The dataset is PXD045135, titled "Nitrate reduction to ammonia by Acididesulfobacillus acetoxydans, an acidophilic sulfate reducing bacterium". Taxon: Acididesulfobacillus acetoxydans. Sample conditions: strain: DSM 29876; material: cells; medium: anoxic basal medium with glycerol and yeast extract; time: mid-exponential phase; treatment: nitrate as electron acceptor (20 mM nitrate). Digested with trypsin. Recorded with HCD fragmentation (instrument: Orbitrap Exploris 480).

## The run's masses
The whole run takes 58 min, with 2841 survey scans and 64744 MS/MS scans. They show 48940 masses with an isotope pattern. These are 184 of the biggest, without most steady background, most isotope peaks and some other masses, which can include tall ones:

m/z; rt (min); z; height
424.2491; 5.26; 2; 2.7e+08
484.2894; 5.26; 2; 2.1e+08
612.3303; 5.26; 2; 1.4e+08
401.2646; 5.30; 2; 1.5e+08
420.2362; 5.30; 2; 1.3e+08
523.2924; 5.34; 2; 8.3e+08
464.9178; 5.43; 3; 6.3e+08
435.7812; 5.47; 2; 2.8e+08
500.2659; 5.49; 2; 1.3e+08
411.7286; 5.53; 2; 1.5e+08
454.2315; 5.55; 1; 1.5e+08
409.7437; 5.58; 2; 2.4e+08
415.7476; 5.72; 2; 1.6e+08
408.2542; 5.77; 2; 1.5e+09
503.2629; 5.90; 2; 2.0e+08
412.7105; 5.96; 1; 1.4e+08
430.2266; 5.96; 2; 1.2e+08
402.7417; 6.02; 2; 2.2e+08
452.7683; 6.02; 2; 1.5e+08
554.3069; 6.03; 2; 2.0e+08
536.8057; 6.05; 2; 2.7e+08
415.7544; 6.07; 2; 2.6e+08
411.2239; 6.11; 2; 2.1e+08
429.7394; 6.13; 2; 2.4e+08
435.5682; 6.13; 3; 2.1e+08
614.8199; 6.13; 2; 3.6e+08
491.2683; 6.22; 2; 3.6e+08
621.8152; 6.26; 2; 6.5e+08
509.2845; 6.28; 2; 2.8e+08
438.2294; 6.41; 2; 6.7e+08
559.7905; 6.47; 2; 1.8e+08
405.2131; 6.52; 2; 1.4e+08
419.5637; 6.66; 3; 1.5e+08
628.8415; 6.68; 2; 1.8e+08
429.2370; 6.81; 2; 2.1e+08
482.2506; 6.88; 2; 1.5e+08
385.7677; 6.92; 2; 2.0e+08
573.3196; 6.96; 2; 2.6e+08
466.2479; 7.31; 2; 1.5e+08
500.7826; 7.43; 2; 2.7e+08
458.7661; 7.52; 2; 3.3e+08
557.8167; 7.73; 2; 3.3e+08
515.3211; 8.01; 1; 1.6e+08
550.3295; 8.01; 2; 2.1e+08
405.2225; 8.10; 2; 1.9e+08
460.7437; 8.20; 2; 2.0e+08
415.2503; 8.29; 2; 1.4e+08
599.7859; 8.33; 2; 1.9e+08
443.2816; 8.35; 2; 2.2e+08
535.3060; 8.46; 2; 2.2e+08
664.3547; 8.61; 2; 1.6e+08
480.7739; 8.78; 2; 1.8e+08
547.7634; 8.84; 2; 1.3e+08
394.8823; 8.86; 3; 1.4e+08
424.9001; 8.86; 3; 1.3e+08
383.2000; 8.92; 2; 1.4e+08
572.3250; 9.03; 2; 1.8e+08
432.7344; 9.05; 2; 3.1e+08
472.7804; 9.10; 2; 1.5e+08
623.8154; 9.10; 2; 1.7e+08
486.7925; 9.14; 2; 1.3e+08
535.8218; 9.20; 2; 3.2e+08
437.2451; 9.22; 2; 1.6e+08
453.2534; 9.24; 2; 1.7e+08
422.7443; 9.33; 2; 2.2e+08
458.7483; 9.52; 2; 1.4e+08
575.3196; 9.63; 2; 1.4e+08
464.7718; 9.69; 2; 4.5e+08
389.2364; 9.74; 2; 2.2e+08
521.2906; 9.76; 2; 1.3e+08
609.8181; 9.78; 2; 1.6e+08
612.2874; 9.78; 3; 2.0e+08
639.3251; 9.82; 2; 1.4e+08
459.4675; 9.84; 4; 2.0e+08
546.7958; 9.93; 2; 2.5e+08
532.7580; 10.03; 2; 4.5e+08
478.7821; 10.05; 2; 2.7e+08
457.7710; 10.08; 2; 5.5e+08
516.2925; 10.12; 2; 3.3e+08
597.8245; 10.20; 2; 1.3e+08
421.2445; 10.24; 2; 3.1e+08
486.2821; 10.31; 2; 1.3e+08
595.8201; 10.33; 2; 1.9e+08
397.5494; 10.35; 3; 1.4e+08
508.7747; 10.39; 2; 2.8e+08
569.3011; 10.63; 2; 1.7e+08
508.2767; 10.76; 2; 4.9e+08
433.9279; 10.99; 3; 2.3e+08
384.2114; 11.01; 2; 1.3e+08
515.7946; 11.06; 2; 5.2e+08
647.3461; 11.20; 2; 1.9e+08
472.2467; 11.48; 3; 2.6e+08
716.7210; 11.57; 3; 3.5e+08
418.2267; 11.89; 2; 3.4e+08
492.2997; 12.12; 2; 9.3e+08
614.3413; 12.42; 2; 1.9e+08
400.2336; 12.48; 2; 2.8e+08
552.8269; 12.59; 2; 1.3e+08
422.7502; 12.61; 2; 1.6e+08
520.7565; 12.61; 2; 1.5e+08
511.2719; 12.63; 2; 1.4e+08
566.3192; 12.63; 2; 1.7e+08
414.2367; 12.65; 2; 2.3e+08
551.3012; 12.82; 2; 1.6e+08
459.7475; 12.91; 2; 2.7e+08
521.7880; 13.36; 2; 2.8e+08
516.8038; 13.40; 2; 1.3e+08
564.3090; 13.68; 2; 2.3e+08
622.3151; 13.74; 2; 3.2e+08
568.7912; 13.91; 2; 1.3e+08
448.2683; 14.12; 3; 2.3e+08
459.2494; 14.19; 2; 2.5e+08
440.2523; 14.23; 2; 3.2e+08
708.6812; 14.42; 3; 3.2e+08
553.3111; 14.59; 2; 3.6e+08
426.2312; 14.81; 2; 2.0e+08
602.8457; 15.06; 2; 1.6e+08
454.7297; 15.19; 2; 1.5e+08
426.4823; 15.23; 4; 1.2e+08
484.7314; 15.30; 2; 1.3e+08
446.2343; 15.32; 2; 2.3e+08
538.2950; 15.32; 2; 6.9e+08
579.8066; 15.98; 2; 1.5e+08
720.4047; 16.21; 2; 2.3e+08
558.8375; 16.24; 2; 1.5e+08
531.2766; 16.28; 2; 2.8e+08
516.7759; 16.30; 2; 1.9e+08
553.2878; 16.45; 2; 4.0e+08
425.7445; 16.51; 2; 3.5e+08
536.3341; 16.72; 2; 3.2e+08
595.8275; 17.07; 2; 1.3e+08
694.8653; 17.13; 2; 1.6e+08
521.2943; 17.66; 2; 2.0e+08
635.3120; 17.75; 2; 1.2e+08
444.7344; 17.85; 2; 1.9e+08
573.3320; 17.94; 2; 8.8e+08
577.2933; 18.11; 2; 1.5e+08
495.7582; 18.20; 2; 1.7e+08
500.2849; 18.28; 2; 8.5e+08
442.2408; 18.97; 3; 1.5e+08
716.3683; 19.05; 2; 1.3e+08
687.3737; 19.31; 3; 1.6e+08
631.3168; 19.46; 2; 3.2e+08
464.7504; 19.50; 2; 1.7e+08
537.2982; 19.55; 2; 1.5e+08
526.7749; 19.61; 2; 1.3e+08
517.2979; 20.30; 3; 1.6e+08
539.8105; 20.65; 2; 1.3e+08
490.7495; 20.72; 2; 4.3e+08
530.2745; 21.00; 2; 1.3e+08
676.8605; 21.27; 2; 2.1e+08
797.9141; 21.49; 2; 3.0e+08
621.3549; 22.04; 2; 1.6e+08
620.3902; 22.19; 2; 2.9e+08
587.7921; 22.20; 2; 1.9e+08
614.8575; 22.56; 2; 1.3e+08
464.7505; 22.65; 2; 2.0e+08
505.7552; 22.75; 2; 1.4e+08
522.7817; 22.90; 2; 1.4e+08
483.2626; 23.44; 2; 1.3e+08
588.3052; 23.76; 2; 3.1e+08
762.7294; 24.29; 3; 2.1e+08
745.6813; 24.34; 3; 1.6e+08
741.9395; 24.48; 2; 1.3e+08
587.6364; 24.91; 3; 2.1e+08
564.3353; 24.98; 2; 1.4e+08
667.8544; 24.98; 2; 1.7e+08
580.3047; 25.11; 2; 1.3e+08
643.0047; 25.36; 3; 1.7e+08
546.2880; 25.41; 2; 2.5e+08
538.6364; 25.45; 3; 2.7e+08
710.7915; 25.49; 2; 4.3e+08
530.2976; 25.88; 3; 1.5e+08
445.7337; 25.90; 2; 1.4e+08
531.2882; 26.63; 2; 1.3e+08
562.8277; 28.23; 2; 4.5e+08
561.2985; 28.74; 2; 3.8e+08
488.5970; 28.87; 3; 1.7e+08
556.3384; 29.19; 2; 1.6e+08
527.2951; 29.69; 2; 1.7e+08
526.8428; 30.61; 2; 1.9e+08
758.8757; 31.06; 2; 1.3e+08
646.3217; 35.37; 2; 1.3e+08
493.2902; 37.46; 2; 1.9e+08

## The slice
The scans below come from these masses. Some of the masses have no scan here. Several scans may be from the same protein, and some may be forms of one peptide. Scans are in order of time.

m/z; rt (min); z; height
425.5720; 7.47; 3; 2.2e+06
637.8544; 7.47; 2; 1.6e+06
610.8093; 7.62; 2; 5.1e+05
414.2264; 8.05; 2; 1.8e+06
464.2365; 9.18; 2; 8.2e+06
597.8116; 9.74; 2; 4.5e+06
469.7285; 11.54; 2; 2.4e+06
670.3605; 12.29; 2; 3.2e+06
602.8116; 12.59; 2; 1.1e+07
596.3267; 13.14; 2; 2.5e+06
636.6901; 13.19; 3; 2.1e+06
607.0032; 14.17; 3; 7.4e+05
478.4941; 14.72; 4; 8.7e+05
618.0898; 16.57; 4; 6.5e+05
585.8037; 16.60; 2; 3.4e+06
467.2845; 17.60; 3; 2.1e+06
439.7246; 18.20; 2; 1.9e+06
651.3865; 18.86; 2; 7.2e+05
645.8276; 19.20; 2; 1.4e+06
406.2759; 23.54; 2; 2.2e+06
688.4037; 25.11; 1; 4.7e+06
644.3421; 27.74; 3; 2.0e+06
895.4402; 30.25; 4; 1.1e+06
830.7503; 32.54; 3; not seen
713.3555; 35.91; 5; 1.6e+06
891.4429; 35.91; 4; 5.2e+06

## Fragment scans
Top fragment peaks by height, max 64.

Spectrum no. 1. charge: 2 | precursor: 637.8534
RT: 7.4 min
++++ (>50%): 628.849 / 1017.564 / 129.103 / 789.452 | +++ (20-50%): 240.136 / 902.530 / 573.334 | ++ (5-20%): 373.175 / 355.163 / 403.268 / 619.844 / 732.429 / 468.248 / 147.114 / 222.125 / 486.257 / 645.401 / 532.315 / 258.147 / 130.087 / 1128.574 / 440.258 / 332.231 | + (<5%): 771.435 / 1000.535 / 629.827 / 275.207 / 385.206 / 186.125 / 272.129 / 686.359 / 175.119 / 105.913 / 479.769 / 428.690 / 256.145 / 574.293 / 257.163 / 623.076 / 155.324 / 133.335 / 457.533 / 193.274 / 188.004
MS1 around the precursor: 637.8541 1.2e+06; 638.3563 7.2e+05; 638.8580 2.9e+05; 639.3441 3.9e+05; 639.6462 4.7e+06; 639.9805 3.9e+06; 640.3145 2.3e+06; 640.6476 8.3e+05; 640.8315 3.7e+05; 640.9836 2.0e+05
Fragment ions: 147.114 (y1), 275.207 (y2), 332.231 (y3), 403.268 (y4), 532.315 (y5), 645.401 (y6), 732.429 (y7), 789.452 (y8), 902.530 (y9), 1017.564 (y10), 573.334 (y11++), 258.147 (b2), 373.175 (b3), 486.257 (b4), 129.103 (y1-H2O), 130.087 (y1-NH3), 771.435 (y8-H2O), 1000.535 (y10-NH3), 240.136 (b2-H2O), 355.163 (b3-H2O), 468.248 (b4-H2O), 628.849 (prec-H2O++), 186.125 (int. GK), 257.163 (int. AGK)
Candidate: EKDLGSLEAGKK
Estimated confidence: 0.99
Could also be: none in contention

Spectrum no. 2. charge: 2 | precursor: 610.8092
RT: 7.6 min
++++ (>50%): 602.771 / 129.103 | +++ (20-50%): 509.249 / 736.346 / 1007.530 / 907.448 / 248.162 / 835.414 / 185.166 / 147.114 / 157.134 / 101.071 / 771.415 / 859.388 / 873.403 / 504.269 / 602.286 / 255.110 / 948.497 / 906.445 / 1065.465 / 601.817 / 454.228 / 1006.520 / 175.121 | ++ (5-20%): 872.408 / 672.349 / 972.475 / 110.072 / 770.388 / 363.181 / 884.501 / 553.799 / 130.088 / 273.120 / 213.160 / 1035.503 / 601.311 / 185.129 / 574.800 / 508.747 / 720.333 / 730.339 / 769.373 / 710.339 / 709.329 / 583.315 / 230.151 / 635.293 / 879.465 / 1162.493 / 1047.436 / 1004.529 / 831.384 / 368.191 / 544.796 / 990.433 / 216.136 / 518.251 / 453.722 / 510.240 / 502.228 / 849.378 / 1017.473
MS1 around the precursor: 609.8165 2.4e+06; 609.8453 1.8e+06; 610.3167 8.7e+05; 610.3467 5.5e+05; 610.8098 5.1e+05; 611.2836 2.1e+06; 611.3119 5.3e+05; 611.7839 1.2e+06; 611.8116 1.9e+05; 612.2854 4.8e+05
Fragment ions: 175.121 (y1), 635.293 (y5), 736.346 (y6), 835.414 (y7), 948.497 (y8), 273.120 (b3), 672.349 (y6-CH4SO), 771.415 (y7-CH4SO), 884.501 (y8-CH4SO), 255.110 (b3-H2O), 368.191 (b4-H2O), 101.071 (imm. Q)
Candidate: NGTIVTM(ox)NAQR
Estimated confidence: 0.99
Could also be: none in contention
Likely also present: RSEEVEEMGR/2 at m/z 611.28, with 363.181 (y3), 502.228 (b4), 720.333 (y6), 730.339 (b6), 849.378 (y7), 859.388 (b7)

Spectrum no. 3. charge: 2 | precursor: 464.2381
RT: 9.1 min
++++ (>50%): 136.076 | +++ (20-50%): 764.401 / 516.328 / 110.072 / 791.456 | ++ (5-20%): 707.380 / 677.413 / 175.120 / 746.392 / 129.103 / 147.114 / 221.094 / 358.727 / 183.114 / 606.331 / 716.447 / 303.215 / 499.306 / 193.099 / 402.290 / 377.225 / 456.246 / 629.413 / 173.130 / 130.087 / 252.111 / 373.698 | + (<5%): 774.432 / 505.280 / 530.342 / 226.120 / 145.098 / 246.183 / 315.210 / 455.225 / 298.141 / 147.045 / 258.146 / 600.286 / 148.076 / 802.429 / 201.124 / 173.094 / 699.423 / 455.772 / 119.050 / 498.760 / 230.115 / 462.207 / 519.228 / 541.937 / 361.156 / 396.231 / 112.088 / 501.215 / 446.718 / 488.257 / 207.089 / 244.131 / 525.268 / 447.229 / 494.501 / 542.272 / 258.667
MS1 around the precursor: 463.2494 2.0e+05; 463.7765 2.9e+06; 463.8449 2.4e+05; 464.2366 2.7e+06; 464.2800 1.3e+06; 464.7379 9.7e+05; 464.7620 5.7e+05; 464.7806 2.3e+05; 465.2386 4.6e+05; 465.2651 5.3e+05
Fragment ions: 147.114 (y1), 246.183 (y2), 377.225 (y3), 505.280 (y4), 606.331 (y5), 707.380 (y6), 764.401 (y7), 221.094 (b2), 129.103 (y1-H2O), 130.087 (y1-NH3), 488.257 (y4-NH3), 746.392 (y7-H2O), 373.698 (y7-H2O++), 193.099 (a2), 230.115 (int. TQ), 361.156 (int. TQM), 462.207 (int. TTQM), 136.076 (imm. Y)
Candidate: YGTTQMVK
Estimated confidence: 0.99
Could also be: none in contention

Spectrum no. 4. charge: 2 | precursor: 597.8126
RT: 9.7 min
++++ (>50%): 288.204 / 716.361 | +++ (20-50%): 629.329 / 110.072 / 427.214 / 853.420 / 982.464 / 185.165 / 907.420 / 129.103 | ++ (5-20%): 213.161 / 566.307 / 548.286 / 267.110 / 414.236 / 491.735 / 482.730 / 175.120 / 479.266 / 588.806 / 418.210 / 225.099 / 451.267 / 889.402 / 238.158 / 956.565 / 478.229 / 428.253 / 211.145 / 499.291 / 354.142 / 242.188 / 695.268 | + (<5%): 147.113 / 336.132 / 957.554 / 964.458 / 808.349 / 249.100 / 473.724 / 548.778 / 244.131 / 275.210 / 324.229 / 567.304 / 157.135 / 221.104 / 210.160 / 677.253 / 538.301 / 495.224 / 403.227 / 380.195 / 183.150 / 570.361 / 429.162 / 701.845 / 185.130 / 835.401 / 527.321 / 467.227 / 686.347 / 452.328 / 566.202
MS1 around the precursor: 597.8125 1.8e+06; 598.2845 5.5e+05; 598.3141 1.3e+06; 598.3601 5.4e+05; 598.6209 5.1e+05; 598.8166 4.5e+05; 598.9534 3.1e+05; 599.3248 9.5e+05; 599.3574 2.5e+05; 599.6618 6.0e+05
Fragment ions: 175.120 (y1), 288.204 (y2), 403.227 (y3), 629.329 (y5), 716.361 (y6), 853.420 (y7), 427.214 (y7++), 982.464 (y8), 491.735 (y8++), 213.161 (b2), 479.266 (b4), 907.420 (b8), 418.210 (y7-H2O++), 964.458 (y8-H2O), 482.730 (y8-H2O++), 548.286 (b5-H2O), 889.402 (b8-H2O), 185.165 (a2), 451.267 (a4), 588.806 (prec-H2O++), 225.099 (int. HS), 249.100 (int. EH-H2O), 267.110 (int. EH), 336.132 (int. EHS-H2O), 354.142 (int. EHS), 380.195 (int. LEH), 429.162 (int. SPED), 467.227 (int. LEHS), 110.072 (imm. H)
Candidate: VLEHSPEDIR
Estimated confidence: 0.99
Could also be: none in contention

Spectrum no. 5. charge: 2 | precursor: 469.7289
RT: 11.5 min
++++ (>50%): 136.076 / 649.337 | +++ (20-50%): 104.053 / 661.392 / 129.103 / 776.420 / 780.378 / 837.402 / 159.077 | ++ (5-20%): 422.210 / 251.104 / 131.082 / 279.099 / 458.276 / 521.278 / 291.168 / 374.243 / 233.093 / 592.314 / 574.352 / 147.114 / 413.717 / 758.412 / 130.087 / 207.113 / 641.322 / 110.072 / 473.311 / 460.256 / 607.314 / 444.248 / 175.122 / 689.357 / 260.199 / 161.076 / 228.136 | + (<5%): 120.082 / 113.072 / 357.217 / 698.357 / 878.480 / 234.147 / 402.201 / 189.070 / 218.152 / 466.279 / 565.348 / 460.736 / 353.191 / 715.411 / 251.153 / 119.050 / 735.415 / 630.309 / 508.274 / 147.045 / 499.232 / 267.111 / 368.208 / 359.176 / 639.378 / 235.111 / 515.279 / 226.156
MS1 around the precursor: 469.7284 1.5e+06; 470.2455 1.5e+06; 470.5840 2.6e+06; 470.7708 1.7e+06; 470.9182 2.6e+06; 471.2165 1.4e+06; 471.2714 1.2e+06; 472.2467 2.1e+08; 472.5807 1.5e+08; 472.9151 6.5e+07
Fragment ions: 147.114 (y1), 234.147 (y2), 291.168 (y3), 422.210 (y4), 521.278 (y5), 592.314 (y6), 649.337 (y7), 780.378 (y8), 837.402 (y9), 159.077 (b2), 129.103 (y1-H2O), 130.087 (y1-NH3), 499.232 (b6-H2O), 131.082 (a2), 228.136 (int. GAV), 359.176 (int. MGAV), 104.053 (imm. M)
Candidate: TGMGAVMGSK
Estimated confidence: 0.99
Could also be: none in contention

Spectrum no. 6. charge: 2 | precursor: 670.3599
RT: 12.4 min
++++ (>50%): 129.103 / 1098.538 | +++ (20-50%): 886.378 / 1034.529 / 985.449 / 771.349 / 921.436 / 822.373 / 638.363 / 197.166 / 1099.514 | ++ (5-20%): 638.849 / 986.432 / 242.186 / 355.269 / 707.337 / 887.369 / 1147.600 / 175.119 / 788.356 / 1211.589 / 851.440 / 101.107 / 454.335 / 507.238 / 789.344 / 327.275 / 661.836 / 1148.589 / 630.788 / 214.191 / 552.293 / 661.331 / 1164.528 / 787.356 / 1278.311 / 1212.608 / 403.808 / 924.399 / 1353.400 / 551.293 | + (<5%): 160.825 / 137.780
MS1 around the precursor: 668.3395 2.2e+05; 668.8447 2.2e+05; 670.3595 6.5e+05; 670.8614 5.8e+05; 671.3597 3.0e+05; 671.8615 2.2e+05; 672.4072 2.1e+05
Fragment ions: 175.119 (y1), 507.238 (y5), 771.349 (y7), 886.378 (y8), 985.449 (y9), 1098.538 (y10), 1211.589 (y11), 242.186 (b2), 355.269 (b3), 454.335 (b4), 822.373 (y8-CH4SO), 1034.529 (y10-CH4SO), 1147.600 (b11-H2O), 101.107 (a1), 214.191 (a2), 327.275 (a3), 661.836 (prec-NH3++)
Candidate: KIIVDTYGGM(ox)AR
Estimated confidence: 0.99
Could also be: none in contention

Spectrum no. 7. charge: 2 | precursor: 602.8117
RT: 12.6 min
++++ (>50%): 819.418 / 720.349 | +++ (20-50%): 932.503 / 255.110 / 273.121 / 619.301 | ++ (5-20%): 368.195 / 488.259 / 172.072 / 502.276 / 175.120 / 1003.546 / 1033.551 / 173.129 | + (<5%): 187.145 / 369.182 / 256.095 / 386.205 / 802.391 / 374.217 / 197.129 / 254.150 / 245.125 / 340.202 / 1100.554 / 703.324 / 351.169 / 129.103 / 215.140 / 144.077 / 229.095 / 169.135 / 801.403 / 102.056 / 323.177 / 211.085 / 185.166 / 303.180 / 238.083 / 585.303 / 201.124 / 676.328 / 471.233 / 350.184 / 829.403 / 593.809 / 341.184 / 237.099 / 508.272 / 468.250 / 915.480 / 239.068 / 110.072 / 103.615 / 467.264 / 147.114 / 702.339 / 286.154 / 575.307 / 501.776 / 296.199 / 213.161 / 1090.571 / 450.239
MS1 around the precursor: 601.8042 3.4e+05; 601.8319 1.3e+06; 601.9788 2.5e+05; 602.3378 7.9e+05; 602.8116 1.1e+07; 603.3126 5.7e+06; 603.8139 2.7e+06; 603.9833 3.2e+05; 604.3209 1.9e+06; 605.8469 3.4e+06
Compared with scan 2, this peptide measures about 16.00 Da lighter. Shared peaks include that scan's b3 and y1. Shifted by that mass: scan 2's y5 to 619.301, y6 to 720.349, y7 to 819.418, y8 to 932.503.
Fragment ions: 175.120 (y1), 303.180 (y2), 374.217 (y3), 488.259 (y4), 619.301 (y5), 720.349 (y6), 819.418 (y7), 932.503 (y8), 1033.551 (y9), 1090.571 (y10), 172.072 (b2), 273.121 (b3), 386.205 (b4), 286.154 (y2-NH3), 471.233 (y4-NH3), 702.339 (y6-H2O), 703.324 (y6-NH3), 801.403 (y7-H2O), 802.391 (y7-NH3), 915.480 (y8-NH3), 508.272 (y9-H2O++), 255.110 (b3-H2O), 256.095 (b3-NH3), 368.195 (b4-H2O), 369.182 (b4-NH3), 467.264 (b5-H2O), 468.250 (b5-NH3), 144.077 (a2), 245.125 (a3), 593.809 (prec-H2O++), 173.129 (int. VT-CO), 185.166 (int. IV-CO), 187.145 (int. TI-CO), 197.129 (int. TI-H2O), 201.124 (int. VT), 213.161 (int. IV), 215.140 (int. TI)
Candidate: NGTIVTMNAQR
Estimated confidence: 0.99
Could also be: none in contention

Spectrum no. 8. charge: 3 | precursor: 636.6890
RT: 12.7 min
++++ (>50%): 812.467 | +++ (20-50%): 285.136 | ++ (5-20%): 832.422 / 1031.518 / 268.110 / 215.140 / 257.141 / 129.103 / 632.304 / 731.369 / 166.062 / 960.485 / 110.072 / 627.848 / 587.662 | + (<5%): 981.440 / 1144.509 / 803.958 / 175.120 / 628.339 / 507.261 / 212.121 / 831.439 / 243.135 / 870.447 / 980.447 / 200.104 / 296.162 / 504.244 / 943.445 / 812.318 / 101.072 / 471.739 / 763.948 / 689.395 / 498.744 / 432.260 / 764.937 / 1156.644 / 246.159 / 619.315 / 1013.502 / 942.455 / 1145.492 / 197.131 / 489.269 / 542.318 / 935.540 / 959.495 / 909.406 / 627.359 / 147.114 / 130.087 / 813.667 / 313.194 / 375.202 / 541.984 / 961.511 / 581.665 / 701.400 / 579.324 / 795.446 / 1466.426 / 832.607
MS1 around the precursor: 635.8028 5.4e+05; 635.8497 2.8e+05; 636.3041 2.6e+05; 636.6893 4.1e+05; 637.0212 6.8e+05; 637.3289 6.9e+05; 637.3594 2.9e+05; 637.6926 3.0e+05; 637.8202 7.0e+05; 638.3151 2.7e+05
Fragment ions: 175.120 (y1), 432.260 (y4), 689.395 (y6), 1156.644 (y11), 763.948 (y14++), 812.467 (y15++), 541.984 (y15+++), 285.136 (b2), 803.958 (y15-NH3++), 257.141 (a2), 197.131 (int. PV), 215.140 (int. LT), 110.072 (imm. H), 542.318 (y15+++ 13C)
Candidate: FHPLTRPVAAEKEAVSR
Estimated confidence: 0.90
Could also be: none in contention
Likely also present: EIAQTVQEEAR/2 at m/z 637.33, with 243.135 (b2), 246.159 (y2), 375.202 (y3), 504.244 (y4), 632.304 (y5), 731.369 (y6), 832.422 (y7), 960.485 (y8), 1031.518 (y9)

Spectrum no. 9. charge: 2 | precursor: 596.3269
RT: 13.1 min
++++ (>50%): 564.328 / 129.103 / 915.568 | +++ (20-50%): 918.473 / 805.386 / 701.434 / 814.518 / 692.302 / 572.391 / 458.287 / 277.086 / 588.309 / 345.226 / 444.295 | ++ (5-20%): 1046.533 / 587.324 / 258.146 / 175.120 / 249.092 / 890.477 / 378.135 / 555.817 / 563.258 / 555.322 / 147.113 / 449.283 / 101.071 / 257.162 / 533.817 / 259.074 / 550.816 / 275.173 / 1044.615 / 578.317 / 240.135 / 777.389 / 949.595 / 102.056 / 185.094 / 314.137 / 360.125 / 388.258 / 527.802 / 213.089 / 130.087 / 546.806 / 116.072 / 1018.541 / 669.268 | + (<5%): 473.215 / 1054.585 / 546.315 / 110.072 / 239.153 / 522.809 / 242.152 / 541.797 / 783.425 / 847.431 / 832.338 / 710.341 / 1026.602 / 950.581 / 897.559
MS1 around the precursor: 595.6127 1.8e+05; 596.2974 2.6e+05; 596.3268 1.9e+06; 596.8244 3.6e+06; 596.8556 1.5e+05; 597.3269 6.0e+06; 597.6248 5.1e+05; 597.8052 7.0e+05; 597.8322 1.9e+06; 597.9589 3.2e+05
Fragment ions: nothing assigned
Candidate: none found
Several fragments fit a peptide of similar m/z: RQYDEILQK/2 at m/z 596.82, with 147.113 (y1), 275.173 (y2), 388.258 (y3), 563.258 (b4), 692.302 (b5), 805.386 (b6), 918.473 (b7), 1046.533 (b8)

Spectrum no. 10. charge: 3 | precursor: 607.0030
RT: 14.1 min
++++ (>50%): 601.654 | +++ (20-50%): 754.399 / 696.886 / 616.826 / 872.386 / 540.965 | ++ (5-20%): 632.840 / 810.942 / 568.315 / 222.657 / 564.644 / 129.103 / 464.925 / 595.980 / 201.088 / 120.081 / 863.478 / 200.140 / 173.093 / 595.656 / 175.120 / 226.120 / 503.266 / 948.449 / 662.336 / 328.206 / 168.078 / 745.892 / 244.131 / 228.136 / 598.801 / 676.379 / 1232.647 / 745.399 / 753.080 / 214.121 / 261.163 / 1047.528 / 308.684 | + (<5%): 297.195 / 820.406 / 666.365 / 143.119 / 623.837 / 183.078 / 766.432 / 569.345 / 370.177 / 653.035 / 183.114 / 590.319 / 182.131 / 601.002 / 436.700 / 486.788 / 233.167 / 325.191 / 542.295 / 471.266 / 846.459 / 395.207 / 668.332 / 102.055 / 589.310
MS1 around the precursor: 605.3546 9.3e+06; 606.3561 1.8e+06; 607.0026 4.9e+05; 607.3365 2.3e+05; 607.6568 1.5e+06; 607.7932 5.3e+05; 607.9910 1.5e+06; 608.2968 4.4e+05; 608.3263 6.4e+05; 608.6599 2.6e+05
Fragment ions: 766.432 (y6), 863.478 (y7), 1232.647 (y11), 616.826 (y11++), 666.365 (y12++), 228.136 (b2), 129.103 (y1-H2O), 846.459 (y7-NH3), 471.266 (b4-NH3), 569.345 (b5-H2O), 200.140 (a2), 601.002 (prec-H2O+++), 102.055 (imm. E), 120.081 (imm. F)
Candidate: QVLFVPTGNPPHKQEK
Estimated confidence: 0.90
Could also be: none in contention

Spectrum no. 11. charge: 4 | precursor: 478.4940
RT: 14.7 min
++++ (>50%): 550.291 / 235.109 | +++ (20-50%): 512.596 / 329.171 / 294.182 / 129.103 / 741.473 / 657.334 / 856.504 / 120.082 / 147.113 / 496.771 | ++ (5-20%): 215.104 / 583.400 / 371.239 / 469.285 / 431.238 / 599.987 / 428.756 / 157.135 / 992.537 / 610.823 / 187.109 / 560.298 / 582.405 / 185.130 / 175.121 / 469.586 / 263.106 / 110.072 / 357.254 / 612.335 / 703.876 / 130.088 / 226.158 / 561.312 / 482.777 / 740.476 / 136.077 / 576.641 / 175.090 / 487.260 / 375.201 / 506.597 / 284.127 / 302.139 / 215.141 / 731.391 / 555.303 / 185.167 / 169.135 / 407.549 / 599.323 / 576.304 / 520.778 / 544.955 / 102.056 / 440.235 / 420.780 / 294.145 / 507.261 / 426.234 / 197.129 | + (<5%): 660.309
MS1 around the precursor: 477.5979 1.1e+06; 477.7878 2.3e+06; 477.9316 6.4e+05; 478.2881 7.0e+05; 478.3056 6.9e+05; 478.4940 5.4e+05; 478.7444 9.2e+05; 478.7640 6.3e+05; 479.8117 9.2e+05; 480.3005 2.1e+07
Fragment ions: 175.121 (y1), 431.238 (y4), 657.334 (y6), 329.171 (y6++), 703.876 (y12++), 469.586 (y12+++), 512.596 (y13+++), 550.291 (y14+++), 599.323 (y15+++), 263.106 (b2), 235.109 (a2), 102.056 (imm. E), 110.072 (imm. H), 120.082 (imm. F)
Candidate: DFLEQARKEHPEAQGR
Estimated confidence: 0.90
Could also be: none in contention

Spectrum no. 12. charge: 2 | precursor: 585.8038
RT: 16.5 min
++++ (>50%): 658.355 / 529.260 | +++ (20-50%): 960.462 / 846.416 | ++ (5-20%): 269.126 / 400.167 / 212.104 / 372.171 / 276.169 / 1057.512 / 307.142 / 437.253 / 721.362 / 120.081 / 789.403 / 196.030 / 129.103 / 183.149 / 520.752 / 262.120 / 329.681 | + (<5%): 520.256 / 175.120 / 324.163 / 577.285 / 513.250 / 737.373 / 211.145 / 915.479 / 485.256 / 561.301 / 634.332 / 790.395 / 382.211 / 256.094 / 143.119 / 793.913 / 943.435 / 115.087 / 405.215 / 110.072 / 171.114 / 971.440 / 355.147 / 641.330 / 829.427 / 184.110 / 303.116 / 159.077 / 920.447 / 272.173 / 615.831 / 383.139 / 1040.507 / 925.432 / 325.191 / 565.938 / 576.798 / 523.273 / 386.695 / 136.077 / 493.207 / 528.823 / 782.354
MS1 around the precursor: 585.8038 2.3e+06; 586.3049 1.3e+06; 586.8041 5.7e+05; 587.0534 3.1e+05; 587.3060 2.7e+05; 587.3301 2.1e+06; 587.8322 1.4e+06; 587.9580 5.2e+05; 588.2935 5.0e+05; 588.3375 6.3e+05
Fragment ions: 175.120 (y1), 276.169 (y2), 405.215 (y3), 561.301 (y5), 658.355 (y6), 329.681 (y6++), 789.403 (y7), 846.416 (y8), 960.462 (y9), 1057.512 (y10), 529.260 (y10++), 211.145 (b2), 325.191 (b3), 382.211 (b4), 513.250 (b5), 641.330 (y6-NH3), 943.435 (y9-NH3), 520.256 (y10-H2O++), 520.752 (y10-NH3++), 183.149 (a2), 485.256 (a5), 576.798 (prec-H2O++), 577.285 (prec-NH3++), 184.110 (int. PN-CO), 212.104 (int. PN), 269.126 (int. PNG), 303.116 (int. NGM), 400.167 (int. PNGM)
Candidate: IPNGMPGVETR
Estimated confidence: 0.99
Could also be: none in contention

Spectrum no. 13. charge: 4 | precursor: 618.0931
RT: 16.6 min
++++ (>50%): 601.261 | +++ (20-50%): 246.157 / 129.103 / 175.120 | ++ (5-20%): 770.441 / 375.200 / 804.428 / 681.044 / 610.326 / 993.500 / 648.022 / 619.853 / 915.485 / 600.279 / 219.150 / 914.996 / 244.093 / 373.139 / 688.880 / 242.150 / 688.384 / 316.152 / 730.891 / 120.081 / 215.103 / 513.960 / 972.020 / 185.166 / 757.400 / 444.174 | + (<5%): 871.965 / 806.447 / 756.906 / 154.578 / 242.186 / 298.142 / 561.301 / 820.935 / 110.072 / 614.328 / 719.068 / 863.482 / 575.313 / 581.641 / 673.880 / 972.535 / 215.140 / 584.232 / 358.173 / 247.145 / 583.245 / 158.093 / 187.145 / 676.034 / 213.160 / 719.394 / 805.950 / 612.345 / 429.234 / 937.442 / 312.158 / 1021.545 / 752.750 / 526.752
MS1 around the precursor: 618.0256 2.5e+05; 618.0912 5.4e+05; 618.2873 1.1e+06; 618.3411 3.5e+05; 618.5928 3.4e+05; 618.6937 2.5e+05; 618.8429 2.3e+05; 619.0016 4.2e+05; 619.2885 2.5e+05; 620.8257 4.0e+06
Fragment ions: 175.120 (y1), 619.853 (y10++), 688.384 (y11++), 756.906 (y12++), 914.996 (y15++), 610.326 (y15+++), 648.022 (y16+++), 681.044 (y17+++), 215.103 (b2), 316.152 (b3), 429.234 (b4), 820.935 (b15++), 158.093 (y1-NH3), 298.142 (b3-H2O), 110.072 (imm. H), 688.880 (y11++ 13C)
Candidate: VDTIVISTQHHPQIAQEQIRR
Estimated confidence: 0.99
Could also be: none in contention

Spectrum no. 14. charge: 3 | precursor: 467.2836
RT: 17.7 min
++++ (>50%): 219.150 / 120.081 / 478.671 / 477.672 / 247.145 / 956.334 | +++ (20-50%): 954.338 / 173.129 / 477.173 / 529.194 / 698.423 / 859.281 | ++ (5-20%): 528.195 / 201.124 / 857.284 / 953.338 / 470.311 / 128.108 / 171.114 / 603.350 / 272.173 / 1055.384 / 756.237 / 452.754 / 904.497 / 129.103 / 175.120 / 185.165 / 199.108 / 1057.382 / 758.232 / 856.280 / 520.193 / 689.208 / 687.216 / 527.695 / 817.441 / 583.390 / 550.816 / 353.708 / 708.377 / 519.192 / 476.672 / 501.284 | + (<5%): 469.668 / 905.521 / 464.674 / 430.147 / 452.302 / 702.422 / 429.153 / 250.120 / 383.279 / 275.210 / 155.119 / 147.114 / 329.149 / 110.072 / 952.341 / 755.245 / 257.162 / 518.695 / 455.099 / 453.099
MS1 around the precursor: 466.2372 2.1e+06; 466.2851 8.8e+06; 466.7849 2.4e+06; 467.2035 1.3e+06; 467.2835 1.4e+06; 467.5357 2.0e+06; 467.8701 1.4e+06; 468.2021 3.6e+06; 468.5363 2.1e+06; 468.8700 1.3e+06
Fragment ions: 147.114 (y1), 275.210 (y2), 603.350 (y5), 702.422 (y6), 817.441 (y7), 383.279 (b3), 470.311 (b4), 583.390 (b5), 698.423 (b6), 129.103 (y1-H2O), 452.302 (b4-H2O)
Candidate: RLLSLDVNDVKK
Estimated confidence: 0.90
Could also be: none in contention

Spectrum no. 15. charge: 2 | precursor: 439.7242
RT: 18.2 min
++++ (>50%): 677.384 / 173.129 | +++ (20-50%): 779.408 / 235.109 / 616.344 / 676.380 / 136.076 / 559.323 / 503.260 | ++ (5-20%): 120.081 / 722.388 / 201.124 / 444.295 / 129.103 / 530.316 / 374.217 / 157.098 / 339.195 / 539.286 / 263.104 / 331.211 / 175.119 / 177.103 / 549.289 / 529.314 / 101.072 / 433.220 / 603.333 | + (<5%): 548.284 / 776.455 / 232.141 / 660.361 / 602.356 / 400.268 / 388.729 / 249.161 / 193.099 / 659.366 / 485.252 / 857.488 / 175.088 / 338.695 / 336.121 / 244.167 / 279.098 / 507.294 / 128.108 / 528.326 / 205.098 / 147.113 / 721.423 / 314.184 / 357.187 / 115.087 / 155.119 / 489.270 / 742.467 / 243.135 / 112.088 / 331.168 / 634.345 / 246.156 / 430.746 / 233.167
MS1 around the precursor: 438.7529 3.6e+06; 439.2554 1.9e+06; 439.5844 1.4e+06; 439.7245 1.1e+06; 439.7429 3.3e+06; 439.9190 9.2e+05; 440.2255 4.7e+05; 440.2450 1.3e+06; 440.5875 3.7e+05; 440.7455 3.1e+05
Fragment ions: 175.119 (y1), 246.156 (y2), 374.217 (y3), 503.260 (y4), 616.344 (y5), 263.104 (b2), 357.187 (y3-NH3), 485.252 (y4-H2O), 235.109 (a2), 101.072 (imm. Q), 112.088 (imm. R-NH3), 120.081 (imm. F)
Candidate: DFLEQAR
Estimated confidence: 0.98
Could also be: none in contention
Likely also present: VGYDLVGR/2 at m/z 439.74, with 157.098 (b2), 232.141 (y2), 331.211 (y3), 444.295 (y4), 559.323 (y5), 722.388 (y6), 779.408 (y7)

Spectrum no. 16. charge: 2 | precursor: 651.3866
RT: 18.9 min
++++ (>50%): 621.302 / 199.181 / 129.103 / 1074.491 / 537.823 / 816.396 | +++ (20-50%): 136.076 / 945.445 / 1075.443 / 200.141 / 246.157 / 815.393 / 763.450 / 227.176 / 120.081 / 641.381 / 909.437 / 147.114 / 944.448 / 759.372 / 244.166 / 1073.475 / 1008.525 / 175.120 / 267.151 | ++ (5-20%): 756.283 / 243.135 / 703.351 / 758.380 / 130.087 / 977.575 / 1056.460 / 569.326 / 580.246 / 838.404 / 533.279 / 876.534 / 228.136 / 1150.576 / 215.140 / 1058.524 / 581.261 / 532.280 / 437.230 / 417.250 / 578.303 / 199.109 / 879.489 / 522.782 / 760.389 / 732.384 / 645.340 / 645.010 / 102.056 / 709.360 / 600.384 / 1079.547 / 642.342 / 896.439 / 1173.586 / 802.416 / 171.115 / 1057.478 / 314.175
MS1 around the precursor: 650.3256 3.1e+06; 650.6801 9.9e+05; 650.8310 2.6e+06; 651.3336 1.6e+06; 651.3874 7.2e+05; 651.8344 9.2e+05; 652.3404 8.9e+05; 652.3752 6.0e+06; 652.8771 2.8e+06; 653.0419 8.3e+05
Fragment ions: 175.120 (y1), 600.384 (y5), 763.450 (y6), 876.534 (y7), 977.575 (y8), 537.823 (y9++), 228.136 (b2), 200.141 (a2), 136.076 (imm. Y)
Candidate: NLPTIYTPVKR
Estimated confidence: 0.99
Could also be: none in contention
Likely also present: M(ox)NKAELVAAVAEKTDMSK/3 at m/z 651.33, with 147.114 (y1), 581.261 (y5), 703.351 (b6), 709.360 (y6), 802.416 (b7), 838.404 (y7), 909.437 (y8), 1079.547 (y10), 1150.576 (y11)

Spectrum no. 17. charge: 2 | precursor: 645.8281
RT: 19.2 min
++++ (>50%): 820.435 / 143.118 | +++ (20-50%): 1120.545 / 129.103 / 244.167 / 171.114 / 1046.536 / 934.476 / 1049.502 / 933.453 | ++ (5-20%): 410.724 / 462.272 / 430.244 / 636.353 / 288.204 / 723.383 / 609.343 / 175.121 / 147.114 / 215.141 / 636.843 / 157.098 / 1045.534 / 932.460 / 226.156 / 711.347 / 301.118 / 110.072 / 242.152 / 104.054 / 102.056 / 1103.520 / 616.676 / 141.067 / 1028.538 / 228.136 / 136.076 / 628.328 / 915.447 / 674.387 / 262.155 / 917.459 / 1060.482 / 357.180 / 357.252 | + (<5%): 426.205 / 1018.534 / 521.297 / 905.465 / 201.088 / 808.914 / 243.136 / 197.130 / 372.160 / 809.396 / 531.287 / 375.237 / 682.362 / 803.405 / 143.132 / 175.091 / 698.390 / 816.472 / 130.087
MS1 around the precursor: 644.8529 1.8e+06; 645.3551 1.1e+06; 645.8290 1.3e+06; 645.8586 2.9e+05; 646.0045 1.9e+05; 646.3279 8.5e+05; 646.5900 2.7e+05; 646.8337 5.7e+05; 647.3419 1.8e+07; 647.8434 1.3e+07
Fragment ions: 175.121 (y1), 262.155 (y2), 375.237 (y3), 462.272 (y4), 609.343 (y5), 723.383 (y6), 820.435 (y7), 410.724 (y7++), 934.476 (y8), 1049.502 (y9), 1120.545 (y10), 171.114 (b2), 242.152 (b3), 357.180 (b4), 803.405 (y7-NH3), 917.459 (y8-NH3), 1103.520 (y10-NH3), 143.118 (a2), 301.118 (int. ADN)
Candidate: AVADNPNFSLSR
Estimated confidence: 0.99
Could also be: none in contention

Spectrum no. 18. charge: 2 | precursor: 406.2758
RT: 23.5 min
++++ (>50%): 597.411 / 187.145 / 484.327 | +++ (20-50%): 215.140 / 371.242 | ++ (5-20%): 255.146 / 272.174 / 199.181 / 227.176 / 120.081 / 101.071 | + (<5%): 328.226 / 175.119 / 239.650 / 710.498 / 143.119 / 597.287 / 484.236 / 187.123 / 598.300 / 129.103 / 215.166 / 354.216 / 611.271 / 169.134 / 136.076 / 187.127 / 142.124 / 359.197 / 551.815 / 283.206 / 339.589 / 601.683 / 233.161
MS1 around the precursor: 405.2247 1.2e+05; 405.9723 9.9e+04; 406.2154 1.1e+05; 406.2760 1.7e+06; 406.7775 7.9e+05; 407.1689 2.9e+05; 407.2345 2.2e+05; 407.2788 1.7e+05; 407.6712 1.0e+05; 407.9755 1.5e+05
Fragment ions: 175.119 (y1), 272.174 (y2), 371.242 (y3), 484.327 (y4), 597.411 (y5), 710.498 (y6), 215.140 (b2), 328.226 (b3), 255.146 (y2-NH3), 354.216 (y3-NH3), 187.145 (a2), 199.181 (int. LL-CO), 227.176 (int. LL)
Candidate: TLLLVPR
Estimated confidence: 0.99
Could also be: none in contention

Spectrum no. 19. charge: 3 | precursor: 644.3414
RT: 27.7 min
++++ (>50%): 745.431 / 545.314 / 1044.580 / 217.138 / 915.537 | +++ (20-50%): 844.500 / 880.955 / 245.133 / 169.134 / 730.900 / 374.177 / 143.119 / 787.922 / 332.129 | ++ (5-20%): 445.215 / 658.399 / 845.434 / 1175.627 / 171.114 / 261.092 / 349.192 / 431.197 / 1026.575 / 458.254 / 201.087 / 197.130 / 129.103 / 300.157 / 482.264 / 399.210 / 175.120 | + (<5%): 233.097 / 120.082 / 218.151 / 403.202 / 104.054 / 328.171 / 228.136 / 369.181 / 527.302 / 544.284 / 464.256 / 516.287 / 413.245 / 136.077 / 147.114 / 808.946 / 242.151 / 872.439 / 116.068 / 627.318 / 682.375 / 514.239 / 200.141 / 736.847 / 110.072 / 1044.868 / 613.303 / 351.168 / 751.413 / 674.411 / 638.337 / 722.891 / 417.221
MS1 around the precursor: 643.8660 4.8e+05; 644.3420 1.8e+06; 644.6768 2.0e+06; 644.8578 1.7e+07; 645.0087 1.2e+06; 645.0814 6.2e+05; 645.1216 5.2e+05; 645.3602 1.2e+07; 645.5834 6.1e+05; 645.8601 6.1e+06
Compared with scan 17, this peptide measures about 640.36 Da heavier. The peaks in common include scan 17's b2, b3 and y1. Shifted by that mass, divided by the ion's charge: scan 17's y7++ to 730.900 (y12++ here).
Fragment ions: 175.120 (y1), 682.375 (y11++), 730.900 (y12++), 787.922 (y13++), 845.434 (y14++), 880.955 (y15++), 171.114 (b2), 242.151 (b3), 872.439 (y15-NH3++), 143.119 (a2), 638.337 (prec-H2O+++), 120.082 (imm. F)
Candidate: AVADNPNFSLSRLEIER
Estimated confidence: 0.90
Could also be: none in contention
Likely also present: IMEAVSIPVMAK/2 at m/z 644.86, with 147.114 (y1), 218.151 (y2), 245.133 (b2), 349.192 (y3), 374.177 (b3), 445.215 (b4), 544.284 (b5), 545.314 (y5), 658.399 (y6), 745.431 (y7), 844.500 (y8), 915.537 (y9), 1044.580 (y10), 1175.627 (y11)

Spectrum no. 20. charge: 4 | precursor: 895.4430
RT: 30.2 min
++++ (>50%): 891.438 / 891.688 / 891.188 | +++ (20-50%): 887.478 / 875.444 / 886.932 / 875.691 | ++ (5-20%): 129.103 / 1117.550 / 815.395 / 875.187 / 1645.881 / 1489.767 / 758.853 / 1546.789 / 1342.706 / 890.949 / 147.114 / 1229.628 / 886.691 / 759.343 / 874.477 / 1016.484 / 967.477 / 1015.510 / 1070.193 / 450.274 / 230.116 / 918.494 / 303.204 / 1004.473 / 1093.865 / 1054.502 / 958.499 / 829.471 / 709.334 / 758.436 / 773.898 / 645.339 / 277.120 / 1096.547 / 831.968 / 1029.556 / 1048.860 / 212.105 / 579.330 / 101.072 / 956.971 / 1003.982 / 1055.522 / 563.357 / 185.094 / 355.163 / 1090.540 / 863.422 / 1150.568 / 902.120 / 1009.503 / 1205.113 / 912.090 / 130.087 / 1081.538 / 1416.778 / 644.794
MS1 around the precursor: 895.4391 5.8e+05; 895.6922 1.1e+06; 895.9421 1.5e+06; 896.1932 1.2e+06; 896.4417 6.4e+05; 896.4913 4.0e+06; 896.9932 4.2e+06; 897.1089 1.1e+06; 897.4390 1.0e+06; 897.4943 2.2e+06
Fragment ions: 758.436 (y7), 829.471 (y8), 1029.556 (y10), 579.330 (y11++), 1015.510 (y27+++), 230.116 (b2), 212.105 (b2-H2O), 355.163 (b4-NH3), 644.794 (b12-NH3++), 758.853 (b14-NH3++), 815.395 (b15-NH3++), 863.422 (b16-H2O++), 956.971 (b17-NH3++), 101.072 (a1), 890.949 (prec-H2O++++), 891.188 (prec-NH3++++), 891.438 (prec-NH3++++ 13C), 891.688 (prec-NH3++++ 13C2)
Candidate: QTAAYGHFGRTDLDLPWEM(ox)TDKAEALKEQAGL
Estimated confidence: 0.60
Could also be: none in contention

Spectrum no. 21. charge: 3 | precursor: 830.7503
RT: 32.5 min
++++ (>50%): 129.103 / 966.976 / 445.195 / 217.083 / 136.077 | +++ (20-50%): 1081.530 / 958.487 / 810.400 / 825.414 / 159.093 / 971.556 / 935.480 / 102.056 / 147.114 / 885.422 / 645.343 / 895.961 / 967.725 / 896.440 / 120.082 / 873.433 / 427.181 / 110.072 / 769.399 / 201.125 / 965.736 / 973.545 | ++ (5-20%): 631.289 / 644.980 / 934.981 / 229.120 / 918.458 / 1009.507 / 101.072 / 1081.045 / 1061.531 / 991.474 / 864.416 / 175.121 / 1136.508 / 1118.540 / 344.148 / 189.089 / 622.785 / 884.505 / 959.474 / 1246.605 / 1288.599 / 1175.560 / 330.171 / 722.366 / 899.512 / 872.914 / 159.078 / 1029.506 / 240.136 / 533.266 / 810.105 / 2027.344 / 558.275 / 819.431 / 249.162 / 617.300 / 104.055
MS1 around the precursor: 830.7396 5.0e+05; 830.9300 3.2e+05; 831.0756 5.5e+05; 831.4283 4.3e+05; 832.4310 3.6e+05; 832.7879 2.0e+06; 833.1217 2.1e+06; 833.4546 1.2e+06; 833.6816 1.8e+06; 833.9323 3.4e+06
Fragment ions: 825.414 (y15++), 918.458 (y16++), 966.976 (y17++), 1081.045 (y19++), 217.083 (b2), 330.171 (b3), 445.195 (b4), 558.275 (b5), 934.981 (y17-CH4SO++), 427.181 (b4-H2O), 189.089 (a2), 344.148 (int. DLD), 101.072 (imm. Q), 102.056 (imm. E), 104.055 (imm. M), 159.093 (imm. W), 935.480 (y17-CH4SO++ 13C)
Candidate: TDLDLPWEM(ox)TDKAEALKEQAGL
Estimated confidence: 0.90
Could also be: none in contention

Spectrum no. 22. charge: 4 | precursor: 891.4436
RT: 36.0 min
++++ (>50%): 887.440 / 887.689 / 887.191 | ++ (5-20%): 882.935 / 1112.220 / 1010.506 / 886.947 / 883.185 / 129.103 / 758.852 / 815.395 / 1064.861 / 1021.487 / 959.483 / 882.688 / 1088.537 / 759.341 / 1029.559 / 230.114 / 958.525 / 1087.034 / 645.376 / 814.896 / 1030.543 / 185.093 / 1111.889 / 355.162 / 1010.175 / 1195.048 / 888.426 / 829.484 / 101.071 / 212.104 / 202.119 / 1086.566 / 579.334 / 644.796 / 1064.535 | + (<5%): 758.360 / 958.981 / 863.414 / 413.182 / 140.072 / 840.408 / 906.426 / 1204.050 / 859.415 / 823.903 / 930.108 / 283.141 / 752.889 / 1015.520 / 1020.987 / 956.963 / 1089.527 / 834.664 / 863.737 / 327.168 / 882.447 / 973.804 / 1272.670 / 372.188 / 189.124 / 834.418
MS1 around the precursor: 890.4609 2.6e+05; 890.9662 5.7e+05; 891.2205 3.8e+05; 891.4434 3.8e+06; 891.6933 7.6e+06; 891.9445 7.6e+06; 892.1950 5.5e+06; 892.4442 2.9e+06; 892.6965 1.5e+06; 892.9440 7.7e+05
Fragment ions: 189.124 (y2), 829.484 (y8), 958.525 (y9), 1029.559 (y10), 579.334 (y11++), 1272.670 (y12), 752.889 (y14++), 958.981 (y17++), 1015.520 (y18++), 1010.175 (y27+++), 1064.535 (y28+++), 1111.889 (y30+++), 230.114 (b2), 372.188 (b4), 1089.527 (b10), 823.903 (b15++), 212.104 (b2-H2O), 283.141 (b3-H2O), 355.162 (b4-NH3), 644.796 (b12-NH3++), 758.360 (b14-H2O++), 758.852 (b14-NH3++), 814.896 (b15-H2O++), 815.395 (b15-NH3++), 863.414 (b16-H2O++), 956.963 (b17-NH3++), 1020.987 (b18-H2O++), 1021.487 (b18-NH3++), 1195.048 (b21-NH3++), 101.071 (a1), 202.119 (a2), 886.947 (prec-H2O++++), 887.191 (prec-NH3++++), 413.182 (int. PWE), 887.440 (prec-NH3++++ 13C), 887.689 (prec-NH3++++ 13C2), 959.483 (y17++ 13C), 1010.506 (y27+++ 13C), 1064.861 (y28+++ 13C), 1112.220 (y30+++ 13C)
Candidate: QTAAYGHFGRTDLDLPWEMTDKAEALKEQAGL
Estimated confidence: 0.90
Could also be: none in contention

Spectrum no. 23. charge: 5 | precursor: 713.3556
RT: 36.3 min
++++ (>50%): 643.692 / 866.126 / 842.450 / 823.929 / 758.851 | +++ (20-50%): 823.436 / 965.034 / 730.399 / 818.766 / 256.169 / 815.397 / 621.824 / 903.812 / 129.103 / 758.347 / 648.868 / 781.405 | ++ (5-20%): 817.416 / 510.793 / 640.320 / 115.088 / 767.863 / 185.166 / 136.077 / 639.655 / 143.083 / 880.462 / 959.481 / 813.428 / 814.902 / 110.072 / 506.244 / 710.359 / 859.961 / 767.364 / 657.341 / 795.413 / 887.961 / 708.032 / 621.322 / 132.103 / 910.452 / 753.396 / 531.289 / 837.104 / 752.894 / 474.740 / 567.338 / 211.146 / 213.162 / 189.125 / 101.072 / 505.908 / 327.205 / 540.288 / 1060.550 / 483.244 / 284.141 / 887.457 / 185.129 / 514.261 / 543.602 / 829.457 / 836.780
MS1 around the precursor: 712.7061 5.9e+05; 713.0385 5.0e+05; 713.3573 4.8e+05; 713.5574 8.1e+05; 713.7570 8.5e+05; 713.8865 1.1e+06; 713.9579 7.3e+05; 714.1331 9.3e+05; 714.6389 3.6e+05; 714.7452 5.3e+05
Fragment ions: 132.103 (y1), 189.125 (y2), 752.894 (y14++), 817.416 (y15++), 910.452 (y16++), 639.655 (y17+++), 753.396 (y20+++), 767.364 (b14++), 758.851 (b14-NH3++), 814.902 (b15-H2O++), 815.397 (b15-NH3++), 101.072 (a1), 110.072 (imm. H), 136.077 (imm. Y), 767.863 (b14++ 13C)
Candidate: QTAAYGHFGRTDLDLPWEMTDKAEALKEQAGL
Estimated confidence: 0.90
Could also be: none in contention

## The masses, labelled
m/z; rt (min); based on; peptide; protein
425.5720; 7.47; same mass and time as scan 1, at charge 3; EKDLGSLEAGKK; 5-methylthioadenosine/S-adenosylhomocysteine deaminase (A0A8S0Y4I4)
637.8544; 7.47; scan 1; EKDLGSLEAGKK; 5-methylthioadenosine/S-adenosylhomocysteine deaminase (A0A8S0Y4I4)
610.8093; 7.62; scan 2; NGTIVTM(ox)NAQR; 5-methylthioadenosine/S-adenosylhomocysteine deaminase (A0A8S0Y4I4)
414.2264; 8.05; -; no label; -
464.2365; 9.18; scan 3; YGTTQMVK; Aldehyde ferredoxin oxidoreductase (A0A8S0W5Q3)
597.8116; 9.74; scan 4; VLEHSPEDIR; Bacterial transferase hexapeptide (Six repeats) (A0A8S0VYL9)
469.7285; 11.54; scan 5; TGMGAVMGSK; Aldehyde ferredoxin oxidoreductase (A0A8S0W5Q3)
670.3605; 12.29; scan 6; KIIVDTYGGM(ox)AR; metK
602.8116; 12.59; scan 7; NGTIVTMNAQR; 5-methylthioadenosine/S-adenosylhomocysteine deaminase (A0A8S0Y4I4)
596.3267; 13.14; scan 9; no label; -
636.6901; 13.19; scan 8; FHPLTRPVAAEKEAVSR; Amidohydrolase family (A0A8S0Y4I6)
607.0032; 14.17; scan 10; QVLFVPTGNPPHKQEK; nadD
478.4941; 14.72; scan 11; DFLEQARKEHPEAQGR; nadD
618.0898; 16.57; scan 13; VDTIVISTQHHPQIAQEQIRR; metK
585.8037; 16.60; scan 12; IPNGMPGVETR; Amidohydrolase family (A0A8S0Y4I6)
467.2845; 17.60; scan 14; RLLSLDVNDVKK; 5-methylthioadenosine/S-adenosylhomocysteine deaminase (A0A8S0Y4I4)
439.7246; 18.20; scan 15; DFLEQAR; nadD
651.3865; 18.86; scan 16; NLPTIYTPVKR; ABC transporter periplasmic binding domain protein (A0A8S0WIB7)
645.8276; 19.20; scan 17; AVADNPNFSLSR; nadD
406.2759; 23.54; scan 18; TLLLVPR; ABC transporter periplasmic binding domain protein (A0A8S0WIB7)
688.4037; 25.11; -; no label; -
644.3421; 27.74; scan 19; AVADNPNFSLSRLEIER; nadD
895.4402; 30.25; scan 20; QTAAYGHFGRTDLDLPWEM(ox)TDKAEALKEQAGL (uncertain); metK, if the peptide is right
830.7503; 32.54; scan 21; TDLDLPWEM(ox)TDKAEALKEQAGL; metK
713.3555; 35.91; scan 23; QTAAYGHFGRTDLDLPWEMTDKAEALKEQAGL; metK
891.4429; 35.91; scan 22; QTAAYGHFGRTDLDLPWEMTDKAEALKEQAGL; metK

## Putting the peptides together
- Scans 1, 2, 7 and 14: 3 peptides of 5-methylthioadenosine/S-adenosylhomocysteine deaminase (DEACI_0277, A0A8S0Y4I4). These scans cover residues 7-17, 356-367 and 416-427 of its 443 residues.
- Scans 3 and 5: 2 peptides of Aldehyde ferredoxin oxidoreductase (DEACI_2789, A0A8S0W5Q3). These scans cover residues 204-213 and 257-264 of its 612 residues.
- Scans 6, 13, 21, 22 and 23: 4 peptides of S-adenosylmethionine synthase (metK, A0A8S0X6W3). These scans cover residues 192-212, 257-268 and 365-396 of its 396 residues. Scan 20 may belong here too.
- Scans 8 and 12: 2 peptides of Amidohydrolase family (DEACI_0287, A0A8S0Y4I6). These scans cover residues 207-223 and 335-345 of its 469 residues.
- Scans 10, 11, 15, 17 and 19: 5 peptides of Probable nicotinate-nucleotide adenylyltransferase (nadD, A0A8S0XUG5). These scans cover residues 58-73, 88-104 and 165-180 of its 227 residues.
- Scans 16 and 18: 2 peptides of ABC transporter periplasmic binding domain protein (DEACI_4055, A0A8S0WIB7). These scans cover residues 63-69 and 79-89 of its 376 residues.